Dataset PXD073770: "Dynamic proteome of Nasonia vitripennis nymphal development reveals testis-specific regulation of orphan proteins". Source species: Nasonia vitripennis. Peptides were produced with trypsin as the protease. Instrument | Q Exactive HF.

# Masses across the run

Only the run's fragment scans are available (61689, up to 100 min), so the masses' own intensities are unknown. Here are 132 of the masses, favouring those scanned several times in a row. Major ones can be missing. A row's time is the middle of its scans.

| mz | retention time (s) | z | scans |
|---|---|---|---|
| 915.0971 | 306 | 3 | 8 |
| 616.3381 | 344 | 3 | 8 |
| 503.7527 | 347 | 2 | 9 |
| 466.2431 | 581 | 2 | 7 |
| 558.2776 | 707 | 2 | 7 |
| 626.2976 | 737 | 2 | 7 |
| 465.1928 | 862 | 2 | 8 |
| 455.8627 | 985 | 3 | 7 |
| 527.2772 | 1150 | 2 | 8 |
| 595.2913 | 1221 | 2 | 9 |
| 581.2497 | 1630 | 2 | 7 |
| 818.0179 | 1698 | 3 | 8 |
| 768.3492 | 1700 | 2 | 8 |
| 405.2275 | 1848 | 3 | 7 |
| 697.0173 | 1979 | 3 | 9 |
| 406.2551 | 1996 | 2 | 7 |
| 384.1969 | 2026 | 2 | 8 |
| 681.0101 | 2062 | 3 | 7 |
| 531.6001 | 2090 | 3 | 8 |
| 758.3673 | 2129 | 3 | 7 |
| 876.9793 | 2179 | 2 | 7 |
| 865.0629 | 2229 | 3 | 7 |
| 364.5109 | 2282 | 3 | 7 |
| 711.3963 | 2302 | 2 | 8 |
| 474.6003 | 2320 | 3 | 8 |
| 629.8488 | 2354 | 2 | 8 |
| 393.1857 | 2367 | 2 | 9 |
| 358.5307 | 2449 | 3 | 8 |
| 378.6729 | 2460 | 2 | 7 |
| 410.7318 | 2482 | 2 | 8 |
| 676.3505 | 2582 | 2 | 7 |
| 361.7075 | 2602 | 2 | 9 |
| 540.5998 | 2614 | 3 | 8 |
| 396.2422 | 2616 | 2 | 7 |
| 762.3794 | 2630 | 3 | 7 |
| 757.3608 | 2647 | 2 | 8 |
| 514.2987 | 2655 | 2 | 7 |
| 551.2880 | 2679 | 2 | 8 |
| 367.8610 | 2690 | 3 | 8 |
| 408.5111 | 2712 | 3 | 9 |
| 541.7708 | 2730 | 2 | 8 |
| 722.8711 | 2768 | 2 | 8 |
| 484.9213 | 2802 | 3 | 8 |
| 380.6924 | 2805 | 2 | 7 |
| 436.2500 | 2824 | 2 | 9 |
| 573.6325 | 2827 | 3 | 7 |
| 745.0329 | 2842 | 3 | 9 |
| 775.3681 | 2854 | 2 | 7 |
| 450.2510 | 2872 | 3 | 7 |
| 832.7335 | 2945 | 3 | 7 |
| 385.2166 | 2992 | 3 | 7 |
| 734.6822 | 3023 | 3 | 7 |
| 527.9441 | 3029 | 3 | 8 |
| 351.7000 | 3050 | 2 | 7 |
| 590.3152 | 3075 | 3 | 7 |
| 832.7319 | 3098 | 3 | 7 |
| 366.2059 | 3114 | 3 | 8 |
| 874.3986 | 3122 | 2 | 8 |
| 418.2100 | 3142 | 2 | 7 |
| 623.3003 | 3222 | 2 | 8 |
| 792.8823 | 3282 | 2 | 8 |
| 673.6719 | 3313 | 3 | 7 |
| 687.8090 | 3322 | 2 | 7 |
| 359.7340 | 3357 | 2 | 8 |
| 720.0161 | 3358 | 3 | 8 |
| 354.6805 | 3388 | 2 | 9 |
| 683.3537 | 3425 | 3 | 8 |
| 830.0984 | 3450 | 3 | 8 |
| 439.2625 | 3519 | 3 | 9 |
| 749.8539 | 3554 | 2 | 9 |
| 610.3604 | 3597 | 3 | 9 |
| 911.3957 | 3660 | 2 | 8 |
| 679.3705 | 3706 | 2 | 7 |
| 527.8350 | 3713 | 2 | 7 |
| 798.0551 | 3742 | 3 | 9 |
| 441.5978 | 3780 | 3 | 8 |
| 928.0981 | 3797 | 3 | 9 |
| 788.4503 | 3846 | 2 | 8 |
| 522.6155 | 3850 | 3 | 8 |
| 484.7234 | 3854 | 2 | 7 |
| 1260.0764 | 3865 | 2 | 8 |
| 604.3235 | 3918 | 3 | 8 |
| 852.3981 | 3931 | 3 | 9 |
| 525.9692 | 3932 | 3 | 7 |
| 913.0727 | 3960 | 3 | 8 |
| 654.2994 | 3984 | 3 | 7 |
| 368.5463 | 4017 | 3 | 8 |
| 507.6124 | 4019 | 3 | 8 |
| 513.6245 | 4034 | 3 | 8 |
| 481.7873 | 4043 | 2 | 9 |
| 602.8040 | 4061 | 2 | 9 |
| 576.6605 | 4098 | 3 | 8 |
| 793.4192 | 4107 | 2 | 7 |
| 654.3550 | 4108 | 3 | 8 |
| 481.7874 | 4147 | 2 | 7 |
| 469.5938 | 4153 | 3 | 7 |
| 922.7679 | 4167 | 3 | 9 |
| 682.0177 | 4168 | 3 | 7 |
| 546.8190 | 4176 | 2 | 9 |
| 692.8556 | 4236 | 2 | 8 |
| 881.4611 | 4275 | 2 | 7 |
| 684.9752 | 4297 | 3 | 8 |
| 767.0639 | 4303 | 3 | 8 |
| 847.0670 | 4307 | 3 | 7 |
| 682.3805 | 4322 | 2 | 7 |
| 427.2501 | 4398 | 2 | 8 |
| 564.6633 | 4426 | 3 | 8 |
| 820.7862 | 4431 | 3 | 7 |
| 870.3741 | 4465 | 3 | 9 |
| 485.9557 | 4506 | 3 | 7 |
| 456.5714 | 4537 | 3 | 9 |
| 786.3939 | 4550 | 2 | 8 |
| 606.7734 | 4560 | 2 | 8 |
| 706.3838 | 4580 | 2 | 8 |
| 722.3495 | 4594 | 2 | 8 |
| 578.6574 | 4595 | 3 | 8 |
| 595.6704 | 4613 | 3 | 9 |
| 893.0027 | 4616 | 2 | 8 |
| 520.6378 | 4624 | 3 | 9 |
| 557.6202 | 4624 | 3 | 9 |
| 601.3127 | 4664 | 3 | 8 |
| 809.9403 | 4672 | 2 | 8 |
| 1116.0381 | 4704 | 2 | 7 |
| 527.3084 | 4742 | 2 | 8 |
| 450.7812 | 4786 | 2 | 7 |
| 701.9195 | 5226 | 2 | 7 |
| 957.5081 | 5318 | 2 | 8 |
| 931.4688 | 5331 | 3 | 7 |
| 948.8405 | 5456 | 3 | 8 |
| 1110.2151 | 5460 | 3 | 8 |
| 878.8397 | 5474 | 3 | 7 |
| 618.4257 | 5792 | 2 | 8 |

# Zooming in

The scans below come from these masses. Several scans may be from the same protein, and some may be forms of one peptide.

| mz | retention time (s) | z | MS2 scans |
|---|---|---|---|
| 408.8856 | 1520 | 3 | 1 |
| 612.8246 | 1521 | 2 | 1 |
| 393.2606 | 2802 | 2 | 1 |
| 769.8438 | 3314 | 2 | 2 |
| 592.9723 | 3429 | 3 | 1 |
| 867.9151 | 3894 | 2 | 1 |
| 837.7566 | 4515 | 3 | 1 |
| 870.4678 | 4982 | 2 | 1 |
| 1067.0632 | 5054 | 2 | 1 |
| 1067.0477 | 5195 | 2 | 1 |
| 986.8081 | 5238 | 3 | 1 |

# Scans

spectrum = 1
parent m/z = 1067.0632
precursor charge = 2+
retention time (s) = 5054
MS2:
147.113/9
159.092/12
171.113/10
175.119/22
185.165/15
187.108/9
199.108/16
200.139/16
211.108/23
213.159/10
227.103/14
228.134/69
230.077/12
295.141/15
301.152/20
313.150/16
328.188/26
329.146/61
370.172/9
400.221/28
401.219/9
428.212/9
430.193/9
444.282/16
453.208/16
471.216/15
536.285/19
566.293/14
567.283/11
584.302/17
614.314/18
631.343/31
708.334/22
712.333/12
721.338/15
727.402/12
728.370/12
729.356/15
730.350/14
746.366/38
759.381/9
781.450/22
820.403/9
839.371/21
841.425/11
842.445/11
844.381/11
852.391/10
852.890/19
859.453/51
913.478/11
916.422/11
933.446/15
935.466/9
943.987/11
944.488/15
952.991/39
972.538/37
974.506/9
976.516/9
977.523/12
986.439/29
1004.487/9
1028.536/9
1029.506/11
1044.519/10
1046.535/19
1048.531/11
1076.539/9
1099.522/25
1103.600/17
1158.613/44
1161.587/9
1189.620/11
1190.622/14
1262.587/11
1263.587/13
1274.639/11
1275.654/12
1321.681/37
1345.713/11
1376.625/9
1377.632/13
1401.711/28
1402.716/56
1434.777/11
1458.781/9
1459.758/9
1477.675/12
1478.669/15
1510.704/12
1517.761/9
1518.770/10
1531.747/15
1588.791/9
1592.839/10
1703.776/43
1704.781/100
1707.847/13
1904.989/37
Peak assignments:
* 631.343 = y7
* 746.366 = y8
* 859.453 = y9
* 972.538 = y10
* 1158.613 = y11
* 1321.681 = y12
* 1434.777 = y13
* 1592.839 = y15
* 1904.989 = y18
* 952.991 = y18++
* 228.134 = b2
* 974.506 = b9
* 943.987 = b17++
* 171.113 = y2-H2O
* 614.314 = y7-NH3
* 1518.770 = y14-NH3
* 944.488 = y18-NH3++
* 211.108 = b2-NH3
* 935.466 = b17-NH3++
* 200.139 = a2
* 295.141 = internal-PTN-H2O
* 313.150 = internal-PTN
* 370.172 = internal-PTNG
* 430.193 = internal-DKDA
* 584.302 = internal-PTNGTL
* 159.092 = imm. W
Best hit: VQPTNGTLYWILDKDAAGGL picked at isotope +1 (confident)
Protein: 6-phosphogluconolactonase (100119366, A0A7M7G857)

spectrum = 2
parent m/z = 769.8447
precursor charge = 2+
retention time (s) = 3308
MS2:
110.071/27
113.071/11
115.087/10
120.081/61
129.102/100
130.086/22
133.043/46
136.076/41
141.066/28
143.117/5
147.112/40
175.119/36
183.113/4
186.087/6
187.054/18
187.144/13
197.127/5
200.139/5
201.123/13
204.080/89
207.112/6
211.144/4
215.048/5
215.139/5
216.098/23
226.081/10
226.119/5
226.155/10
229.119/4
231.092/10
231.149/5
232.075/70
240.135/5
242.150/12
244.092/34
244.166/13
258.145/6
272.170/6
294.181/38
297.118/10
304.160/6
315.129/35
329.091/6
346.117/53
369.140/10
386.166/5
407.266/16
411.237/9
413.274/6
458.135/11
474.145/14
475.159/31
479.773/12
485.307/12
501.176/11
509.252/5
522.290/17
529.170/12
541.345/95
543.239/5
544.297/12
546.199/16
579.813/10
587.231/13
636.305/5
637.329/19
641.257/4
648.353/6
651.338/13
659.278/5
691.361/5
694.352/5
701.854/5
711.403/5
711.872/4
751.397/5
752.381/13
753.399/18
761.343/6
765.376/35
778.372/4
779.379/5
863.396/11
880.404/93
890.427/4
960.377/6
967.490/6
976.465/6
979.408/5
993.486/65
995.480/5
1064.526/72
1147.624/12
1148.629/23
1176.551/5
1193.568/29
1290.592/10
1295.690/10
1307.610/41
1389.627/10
Peak assignments:
* 147.112 = y1
* 294.181 = y2
* 407.266 = y3
* 522.290 = y4
* 651.338 = y5
* 765.376 = y6
* 880.404 = y7
* 993.486 = y8
* 1064.526 = y9
* 1193.568 = y10
* 1307.610 = y11
* 232.075 = b2
* 346.117 = b3
* 475.159 = b4
* 546.199 = b5
* 659.278 = b6
* 129.102 = y1-H2O
* 130.086 = y1-NH3
* 976.465 = y8-NH3
* 1290.592 = y11-NH3
* 329.091 = b3-NH3
* 458.135 = b4-NH3
* 529.170 = b5-NH3
* 133.043 = a1
* 204.080 = a2
* 186.087 = internal-AN
* 201.123 = internal-ID-CO
* 216.098 = internal-NE-CO
* 226.081 = internal-NE-H2O
* 229.119 = internal-ID
* 244.092 = internal-NE
* 297.118 = internal-ANE-H2O
* 315.129 = internal-ANE
* 386.166 = internal-ANEA
* 474.145 = internal-DNED
* 120.081 = imm. F
Best hit: C[+57.0215]ANEAIDNEDIFK (confident)
Protein: 6-phosphogluconolactonase (100119366, A0A7M7G857)

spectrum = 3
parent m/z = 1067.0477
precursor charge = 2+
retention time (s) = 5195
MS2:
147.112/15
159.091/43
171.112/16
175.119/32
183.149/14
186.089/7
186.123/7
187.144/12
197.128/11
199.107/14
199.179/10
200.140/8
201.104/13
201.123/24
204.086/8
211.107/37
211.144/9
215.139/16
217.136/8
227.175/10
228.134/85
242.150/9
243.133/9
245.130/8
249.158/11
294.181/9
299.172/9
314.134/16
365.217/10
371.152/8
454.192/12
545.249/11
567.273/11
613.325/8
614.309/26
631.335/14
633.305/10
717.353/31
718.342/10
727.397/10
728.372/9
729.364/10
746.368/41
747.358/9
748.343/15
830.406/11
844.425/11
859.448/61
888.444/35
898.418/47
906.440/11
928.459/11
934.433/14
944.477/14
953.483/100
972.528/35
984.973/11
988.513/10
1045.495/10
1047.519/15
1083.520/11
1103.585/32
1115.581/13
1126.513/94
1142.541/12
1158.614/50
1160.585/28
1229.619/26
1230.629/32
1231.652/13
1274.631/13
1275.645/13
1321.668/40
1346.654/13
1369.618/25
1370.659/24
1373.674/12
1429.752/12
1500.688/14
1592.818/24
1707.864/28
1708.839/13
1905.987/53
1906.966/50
Peak assignments:
* 631.335 = y7
* 746.368 = y8
* 859.448 = y9
* 972.528 = y10
* 1158.614 = y11
* 1321.668 = y12
* 1592.818 = y15
* 1707.864 = y16
* 1905.987 = y18
* 953.483 = y18++
* 228.134 = b2
* 1274.631 = b11
* 944.477 = b17++
* 171.112 = y2-H2O
* 299.172 = y4-H2O
* 613.325 = y7-H2O
* 614.309 = y7-NH3
* 728.372 = y8-H2O
* 211.107 = b2-NH3
* 200.140 = a2
* 186.089 = internal-AGG
* 314.134 = internal-PTN[+0.9840]
* 371.152 = internal-PTN[+0.9840]G
* 159.091 = imm. W
* 1275.645 = b11 M+1
Best hit: VQPTN[+0.9840]GTLYWILDKDAAGGL (confident)
Protein: 6-phosphogluconolactonase (100119366, A0A7M7G857)

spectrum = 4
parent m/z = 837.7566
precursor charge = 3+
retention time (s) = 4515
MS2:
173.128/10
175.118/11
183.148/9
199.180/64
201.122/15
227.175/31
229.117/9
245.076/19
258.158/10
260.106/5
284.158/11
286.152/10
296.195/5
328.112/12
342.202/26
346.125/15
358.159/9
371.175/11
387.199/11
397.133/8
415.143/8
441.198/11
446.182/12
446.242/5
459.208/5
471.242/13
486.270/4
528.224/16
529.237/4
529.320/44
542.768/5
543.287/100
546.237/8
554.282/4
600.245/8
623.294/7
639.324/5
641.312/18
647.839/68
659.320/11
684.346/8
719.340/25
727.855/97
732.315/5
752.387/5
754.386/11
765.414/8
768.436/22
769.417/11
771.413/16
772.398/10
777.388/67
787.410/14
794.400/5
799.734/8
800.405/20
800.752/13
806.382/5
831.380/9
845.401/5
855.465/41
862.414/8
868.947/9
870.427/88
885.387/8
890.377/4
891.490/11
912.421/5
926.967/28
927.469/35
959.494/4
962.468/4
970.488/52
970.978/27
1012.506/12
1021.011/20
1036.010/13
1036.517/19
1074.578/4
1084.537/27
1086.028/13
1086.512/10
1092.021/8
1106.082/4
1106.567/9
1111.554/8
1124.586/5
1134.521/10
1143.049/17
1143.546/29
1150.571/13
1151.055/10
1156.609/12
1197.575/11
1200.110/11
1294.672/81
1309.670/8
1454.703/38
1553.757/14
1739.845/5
Peak assignments:
* 175.118 = y1
* 543.287 = y5
* 768.436 = y7
* 855.465 = y8
* 970.488 = y9
* 1084.537 = y10
* 542.768 = y10++
* 1294.672 = y12
* 647.839 = y12++
* 1454.703 = y13
* 727.855 = y13++
* 1553.757 = y14
* 777.388 = y14++
* 1739.845 = y15
* 870.427 = y15++
* 926.967 = y16++
* 1021.011 = y18++
* 1143.049 = y20++
* 227.175 = b2
* 342.202 = b3
* 471.242 = b4
* 659.320 = b6
* 772.398 = b7
* 639.324 = y12-NH3++
* 719.340 = y13-NH3++
* 1012.506 = y18-NH3++
* 1134.521 = y20-NH3++
* 554.282 = b5-H2O
* 641.312 = b6-H2O
* 754.386 = b7-H2O
* 199.180 = a2
* 173.128 = internal-SL-CO
* 201.122 = internal-SL
* 229.117 = internal-LD
* 245.076 = internal-DE
* 258.158 = internal-WV-CO
* 260.106 = internal-VC[+57.0215]
* 286.152 = internal-WV
* 328.112 = internal-DET-H2O
* 346.125 = internal-DET
* 358.159 = internal-LDE
* 371.175 = internal-C[+57.0215]PI
* 387.199 = internal-SLW
* 446.182 = internal-WVC[+57.0215]
* 459.208 = internal-LDET
* 486.270 = internal-SLWV
* 927.469 = y16++ M+1
* 1143.546 = y20++ M+1
Best hit: LLDETSLWVC[+57.0215]PINDSPKPPSSR (confident)
Protein: 6-phosphogluconolactonase (100119366, A0A7M7G857)

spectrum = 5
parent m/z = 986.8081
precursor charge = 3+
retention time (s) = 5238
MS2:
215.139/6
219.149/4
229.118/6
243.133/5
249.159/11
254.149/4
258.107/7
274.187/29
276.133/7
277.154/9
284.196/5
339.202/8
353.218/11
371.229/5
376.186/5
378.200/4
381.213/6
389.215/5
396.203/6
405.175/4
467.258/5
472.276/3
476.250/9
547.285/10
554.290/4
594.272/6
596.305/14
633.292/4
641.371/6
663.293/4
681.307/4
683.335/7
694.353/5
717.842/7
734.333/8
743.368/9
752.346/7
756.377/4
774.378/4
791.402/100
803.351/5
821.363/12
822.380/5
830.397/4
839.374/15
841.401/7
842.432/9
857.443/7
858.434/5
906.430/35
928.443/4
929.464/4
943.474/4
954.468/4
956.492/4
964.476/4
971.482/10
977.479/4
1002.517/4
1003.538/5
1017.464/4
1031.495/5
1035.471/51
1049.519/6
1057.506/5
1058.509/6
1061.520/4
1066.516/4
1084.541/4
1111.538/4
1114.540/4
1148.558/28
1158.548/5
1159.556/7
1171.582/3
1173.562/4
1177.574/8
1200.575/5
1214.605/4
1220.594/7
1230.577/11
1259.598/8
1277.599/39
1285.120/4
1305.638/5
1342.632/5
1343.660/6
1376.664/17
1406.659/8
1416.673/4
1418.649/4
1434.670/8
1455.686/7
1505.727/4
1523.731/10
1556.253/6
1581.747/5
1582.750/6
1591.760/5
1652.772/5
Peak assignments: none made
Best hit: unassigned

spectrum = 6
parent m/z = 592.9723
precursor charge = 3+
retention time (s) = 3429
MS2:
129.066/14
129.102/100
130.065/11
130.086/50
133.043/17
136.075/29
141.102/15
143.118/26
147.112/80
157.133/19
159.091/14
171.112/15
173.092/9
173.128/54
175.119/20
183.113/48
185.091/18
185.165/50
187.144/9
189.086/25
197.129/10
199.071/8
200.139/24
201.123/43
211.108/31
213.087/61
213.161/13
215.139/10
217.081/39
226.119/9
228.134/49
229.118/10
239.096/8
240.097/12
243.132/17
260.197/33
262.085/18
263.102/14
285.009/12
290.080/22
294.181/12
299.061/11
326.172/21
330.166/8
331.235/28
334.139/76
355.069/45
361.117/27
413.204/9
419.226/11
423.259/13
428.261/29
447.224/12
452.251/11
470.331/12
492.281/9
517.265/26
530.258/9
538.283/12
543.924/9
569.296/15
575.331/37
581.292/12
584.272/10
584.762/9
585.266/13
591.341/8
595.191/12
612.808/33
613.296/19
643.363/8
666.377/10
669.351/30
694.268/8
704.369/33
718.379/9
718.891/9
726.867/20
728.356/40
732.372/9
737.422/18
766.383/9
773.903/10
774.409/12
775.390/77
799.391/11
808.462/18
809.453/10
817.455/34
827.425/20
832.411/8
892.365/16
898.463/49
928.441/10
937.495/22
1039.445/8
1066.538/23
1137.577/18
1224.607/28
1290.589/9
Peak assignments:
* 147.112 = y1
* 260.197 = y2
* 423.259 = y3
* 538.283 = y4
* 666.377 = y5
* 737.422 = y6
* 808.462 = y7
* 937.495 = y8
* 1066.538 = y9
* 1137.577 = y10
* 569.296 = y10++
* 1224.607 = y11
* 612.808 = y11++
* 669.351 = y12++
* 726.867 = y13++
* 775.390 = y14++
* 517.265 = y14+++
* 832.411 = y15++
* 228.134 = b2
* 129.102 = y1-H2O
* 130.086 = y1-NH3
* 766.383 = y14-H2O++
* 211.108 = b2-NH3
* 200.139 = a2
* 326.172 = internal-PDL
* 413.204 = internal-PDLS
* 136.075 = imm. Y
Best hit: INPDLSAEEAAKDYIK (confident)
Protein: 6-phosphogluconolactonase (100119366, A0A7M7G857)

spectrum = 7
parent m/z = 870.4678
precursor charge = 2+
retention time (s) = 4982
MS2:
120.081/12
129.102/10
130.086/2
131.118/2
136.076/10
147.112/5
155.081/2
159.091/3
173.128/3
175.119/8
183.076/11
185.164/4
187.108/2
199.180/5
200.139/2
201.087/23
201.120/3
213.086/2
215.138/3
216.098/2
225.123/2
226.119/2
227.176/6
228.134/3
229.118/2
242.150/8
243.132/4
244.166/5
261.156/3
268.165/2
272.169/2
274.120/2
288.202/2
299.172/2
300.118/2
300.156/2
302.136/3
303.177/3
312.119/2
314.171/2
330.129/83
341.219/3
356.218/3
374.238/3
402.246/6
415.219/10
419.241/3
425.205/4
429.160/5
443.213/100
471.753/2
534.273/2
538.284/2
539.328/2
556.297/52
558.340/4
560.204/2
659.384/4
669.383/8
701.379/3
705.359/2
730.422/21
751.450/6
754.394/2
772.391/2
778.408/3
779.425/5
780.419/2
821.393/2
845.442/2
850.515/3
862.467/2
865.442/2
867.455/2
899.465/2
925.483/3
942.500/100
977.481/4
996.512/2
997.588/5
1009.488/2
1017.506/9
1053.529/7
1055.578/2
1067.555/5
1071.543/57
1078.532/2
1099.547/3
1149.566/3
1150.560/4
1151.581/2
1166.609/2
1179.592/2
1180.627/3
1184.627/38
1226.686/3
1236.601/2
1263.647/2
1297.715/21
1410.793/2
Peak assignments:
* 175.119 = y1
* 303.177 = y2
* 402.246 = y3
* 558.340 = y5
* 659.384 = y6
* 730.422 = y7
* 845.442 = y8
* 942.500 = y9
* 471.753 = y9++
* 1071.543 = y10
* 1184.627 = y11
* 1297.715 = y12
* 1410.793 = y13
* 201.087 = b2
* 330.129 = b3
* 443.213 = b4
* 556.297 = b5
* 669.383 = b6
* 1053.529 = y10-H2O
* 1166.609 = y11-H2O
* 183.076 = b2-H2O
* 312.119 = b3-H2O
* 425.205 = b4-H2O
* 538.284 = b5-H2O
* 780.419 = b7-H2O
* 302.136 = a3
* 415.219 = a4
* 199.180 = internal-IL-CO
* 200.139 = internal-VQ-CO
* 213.086 = internal-PD
* 215.138 = internal-EI-CO
* 225.123 = internal-EI-H2O
* 227.176 = internal-IL
* 228.134 = internal-VQ
* 243.132 = internal-EI
* 314.171 = internal-AEI
* 356.218 = internal-EIL
Best hit: [+42.0106]-SAEILIEPDATGVVQR (fairly confident)
Protein: 6-phosphogluconolactonase (100119366, A0A7M7G857)

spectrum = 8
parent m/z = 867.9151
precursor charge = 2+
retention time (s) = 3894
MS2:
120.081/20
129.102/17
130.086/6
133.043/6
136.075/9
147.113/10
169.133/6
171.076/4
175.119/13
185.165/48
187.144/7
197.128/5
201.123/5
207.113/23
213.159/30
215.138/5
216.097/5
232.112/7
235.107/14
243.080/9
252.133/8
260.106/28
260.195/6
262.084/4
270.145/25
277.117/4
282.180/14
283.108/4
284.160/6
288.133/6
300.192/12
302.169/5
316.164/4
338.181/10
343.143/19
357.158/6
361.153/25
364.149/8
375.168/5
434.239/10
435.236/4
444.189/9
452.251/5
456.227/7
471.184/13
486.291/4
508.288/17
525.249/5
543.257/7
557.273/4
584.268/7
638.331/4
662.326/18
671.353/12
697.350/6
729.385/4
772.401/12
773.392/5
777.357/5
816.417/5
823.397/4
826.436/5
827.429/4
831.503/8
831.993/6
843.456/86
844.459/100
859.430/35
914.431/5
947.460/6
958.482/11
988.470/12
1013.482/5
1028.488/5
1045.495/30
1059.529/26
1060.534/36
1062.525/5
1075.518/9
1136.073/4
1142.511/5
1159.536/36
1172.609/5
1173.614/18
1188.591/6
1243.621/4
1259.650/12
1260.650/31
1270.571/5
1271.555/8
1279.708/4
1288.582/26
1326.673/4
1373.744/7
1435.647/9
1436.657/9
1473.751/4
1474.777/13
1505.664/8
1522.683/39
Peak assignments:
* 175.119 = y1
* 338.181 = y2
* 508.288 = y4
* 671.353 = y5
* 772.401 = y6
* 859.430 = y7
* 988.470 = y8
* 1045.495 = y9
* 1159.536 = y10
* 1288.582 = y11
* 1435.647 = y12
* 1522.683 = y13
* 213.159 = b2
* 300.192 = b3
* 434.239 = y3-NH3
* 1142.511 = y10-NH3
* 1270.571 = y11-H2O
* 1271.555 = y11-NH3
* 1505.664 = y13-NH3
* 282.180 = b3-H2O
* 185.165 = a2
* 364.149 = internal-SFE
* 120.081 = imm. F
* 136.075 = imm. Y
* 1436.657 = y12 M+1
Best hit: IVSFENGESTYGLYR (fairly confident)
Protein: 6-phosphogluconolactonase (100119366, A0A7M7G857)
Likely co-fragmented peptide: VC[+57.0215]TLSITDPGNSDIIK (2+), giving y1 147.113, b2 260.106, y2 260.195, b3 361.153, y8 843.456, y9 958.482, y10 1059.529, y11 1172.609, y12 1259.650

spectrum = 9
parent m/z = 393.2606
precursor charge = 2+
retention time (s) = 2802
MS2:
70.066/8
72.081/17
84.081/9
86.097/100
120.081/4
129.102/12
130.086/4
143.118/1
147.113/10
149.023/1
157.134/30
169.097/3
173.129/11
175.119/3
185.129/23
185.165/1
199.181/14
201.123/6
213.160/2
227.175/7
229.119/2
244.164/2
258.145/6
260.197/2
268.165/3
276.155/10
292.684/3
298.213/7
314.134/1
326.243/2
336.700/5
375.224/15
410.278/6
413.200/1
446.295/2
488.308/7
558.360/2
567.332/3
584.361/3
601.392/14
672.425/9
Peak assignments:
* 147.113 = y1
* 276.155 = y2
* 375.224 = y3
* 488.308 = y4
* 601.392 = y5
* 672.425 = y6
* 185.129 = b2
* 298.213 = b3
* 129.102 = y1-H2O
* 130.086 = y1-NH3
* 258.145 = y2-H2O
* 584.361 = y5-NH3
* 292.684 = y5-NH3++
* 157.134 = a2
* 185.165 = internal-IV-CO
* 199.181 = internal-LI-CO
* 201.123 = internal-VE-CO
* 213.160 = internal-IV
* 227.175 = internal-LI
* 229.119 = internal-VE
* 326.243 = internal-LIV
* 72.081 = imm. V
* 84.081 = imm. K-NH3
* 86.097 = imm. L/I
Best hit: LALIVEK (fairly confident); else IAIIVEK (doubtful)
Mass alone cannot separate the I and L versions.
Protein: 6-phosphogluconolactonase (100119366, A0A7M7G857)

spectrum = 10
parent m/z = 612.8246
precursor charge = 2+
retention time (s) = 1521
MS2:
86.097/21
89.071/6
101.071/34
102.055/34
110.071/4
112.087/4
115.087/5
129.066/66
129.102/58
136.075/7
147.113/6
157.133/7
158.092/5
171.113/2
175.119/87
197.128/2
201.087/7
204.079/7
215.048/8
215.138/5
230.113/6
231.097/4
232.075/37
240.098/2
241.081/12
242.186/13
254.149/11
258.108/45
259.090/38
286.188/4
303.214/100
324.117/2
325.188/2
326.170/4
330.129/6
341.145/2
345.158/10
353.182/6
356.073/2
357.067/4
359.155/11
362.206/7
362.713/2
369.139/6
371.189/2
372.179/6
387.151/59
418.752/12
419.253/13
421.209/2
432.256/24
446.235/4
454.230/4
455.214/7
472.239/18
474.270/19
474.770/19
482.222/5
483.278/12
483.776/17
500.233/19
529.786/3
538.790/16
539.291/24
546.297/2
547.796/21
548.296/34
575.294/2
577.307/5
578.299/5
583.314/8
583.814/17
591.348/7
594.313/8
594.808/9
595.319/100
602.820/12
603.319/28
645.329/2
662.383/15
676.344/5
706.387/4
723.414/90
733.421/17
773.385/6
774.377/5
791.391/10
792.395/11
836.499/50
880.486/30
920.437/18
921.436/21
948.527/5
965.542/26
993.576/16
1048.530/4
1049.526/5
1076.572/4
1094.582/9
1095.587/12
Peak assignments:
* 147.113 = y1
* 591.348 = y6
* 662.383 = y7
* 733.421 = y8
* 880.486 = y9
* 993.576 = y10
* 577.307 = y11++
* 232.075 = b2
* 345.158 = b3
* 129.102 = y1-H2O
* 204.079 = a2
* 86.097 = imm. L/I
Best hit: AC[+57.0215]IFAATGASKK (fairly confident)
Protein: 6-phosphogluconolactonase (100119366, A0A7M7G857)

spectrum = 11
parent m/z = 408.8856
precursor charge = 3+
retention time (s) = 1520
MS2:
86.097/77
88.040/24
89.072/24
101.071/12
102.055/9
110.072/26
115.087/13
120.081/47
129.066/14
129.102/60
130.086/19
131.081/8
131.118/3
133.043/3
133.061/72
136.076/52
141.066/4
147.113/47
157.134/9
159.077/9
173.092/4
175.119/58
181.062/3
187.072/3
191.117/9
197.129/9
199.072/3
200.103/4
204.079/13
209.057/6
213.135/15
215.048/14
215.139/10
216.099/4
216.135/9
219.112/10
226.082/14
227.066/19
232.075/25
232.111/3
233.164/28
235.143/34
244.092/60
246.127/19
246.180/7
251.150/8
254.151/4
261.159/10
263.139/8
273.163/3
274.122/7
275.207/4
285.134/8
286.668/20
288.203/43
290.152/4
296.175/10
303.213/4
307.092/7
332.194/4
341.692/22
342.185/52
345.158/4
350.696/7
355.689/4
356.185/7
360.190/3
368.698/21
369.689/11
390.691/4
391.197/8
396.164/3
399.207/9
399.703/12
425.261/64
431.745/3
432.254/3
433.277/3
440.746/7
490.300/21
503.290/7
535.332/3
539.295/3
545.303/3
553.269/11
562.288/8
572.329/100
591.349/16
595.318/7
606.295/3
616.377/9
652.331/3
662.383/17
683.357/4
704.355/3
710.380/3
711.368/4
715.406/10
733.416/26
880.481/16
Same neutral mass as scan 10, at another charge and at about the same time. The peaks in common include that scan's b2, b3, y1, y6, y7, y8 and y9.
Peak assignments:
* 147.113 = y1
* 275.207 = y2
* 433.277 = y4
* 490.300 = y5
* 591.349 = y6
* 296.175 = y6++
* 662.383 = y7
* 733.416 = y8
* 880.481 = y9
* 440.746 = y9++
* 232.075 = b2
* 345.158 = b3
* 129.102 = y1-H2O
* 130.086 = y1-NH3
* 715.406 = y8-H2O
* 431.745 = y9-H2O++
* 204.079 = a2
* 216.099 = internal-GAS
* 290.152 = internal-FAA
* 332.194 = internal-IFA
* 391.197 = internal-FAAT
* 86.097 = imm. L/I
* 120.081 = imm. F
* 133.043 = imm. C(cam)
Best hit: AC[+57.0215]IFAATGASKK (confident)
Protein: 6-phosphogluconolactonase (100119366, A0A7M7G857)

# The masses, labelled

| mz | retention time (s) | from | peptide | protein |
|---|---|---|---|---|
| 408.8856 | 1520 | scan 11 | AC[+57.0215]IFAATGASKK | 6-phosphogluconolactonase (A0A7M7G857) |
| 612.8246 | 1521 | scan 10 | AC[+57.0215]IFAATGASKK | 6-phosphogluconolactonase (A0A7M7G857) |
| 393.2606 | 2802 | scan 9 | LALIVEK | 6-phosphogluconolactonase (A0A7M7G857) |
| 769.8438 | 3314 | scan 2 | C[+57.0215]ANEAIDNEDIFK | 6-phosphogluconolactonase (A0A7M7G857) |
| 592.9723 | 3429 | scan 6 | INPDLSAEEAAKDYIK | 6-phosphogluconolactonase (A0A7M7G857) |
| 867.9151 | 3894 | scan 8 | IVSFENGESTYGLYR | 6-phosphogluconolactonase (A0A7M7G857) |
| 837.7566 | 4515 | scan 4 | LLDETSLWVC[+57.0215]PINDSPKPPSSR | 6-phosphogluconolactonase (A0A7M7G857) |
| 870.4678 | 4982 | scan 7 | [+42.0106]-SAEILIEPDATGVVQR | 6-phosphogluconolactonase (A0A7M7G857) |
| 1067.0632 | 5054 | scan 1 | VQPTNGTLYWILDKDAAGGL picked at isotope +1 | 6-phosphogluconolactonase (A0A7M7G857) |
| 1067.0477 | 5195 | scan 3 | VQPTN[+0.9840]GTLYWILDKDAAGGL | 6-phosphogluconolactonase (A0A7M7G857) |
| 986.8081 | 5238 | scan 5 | no label | - |

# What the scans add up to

- Scans 1, 2, 3, 4, 6, 7, 8, 9, 10 and 11: 8 peptides of 6-phosphogluconolactonase (100119366, A0A7M7G857). These scans cover residues 2-37, 72-86, 103-118, 154-175, 188-199 and 217-236 of its 236 residues.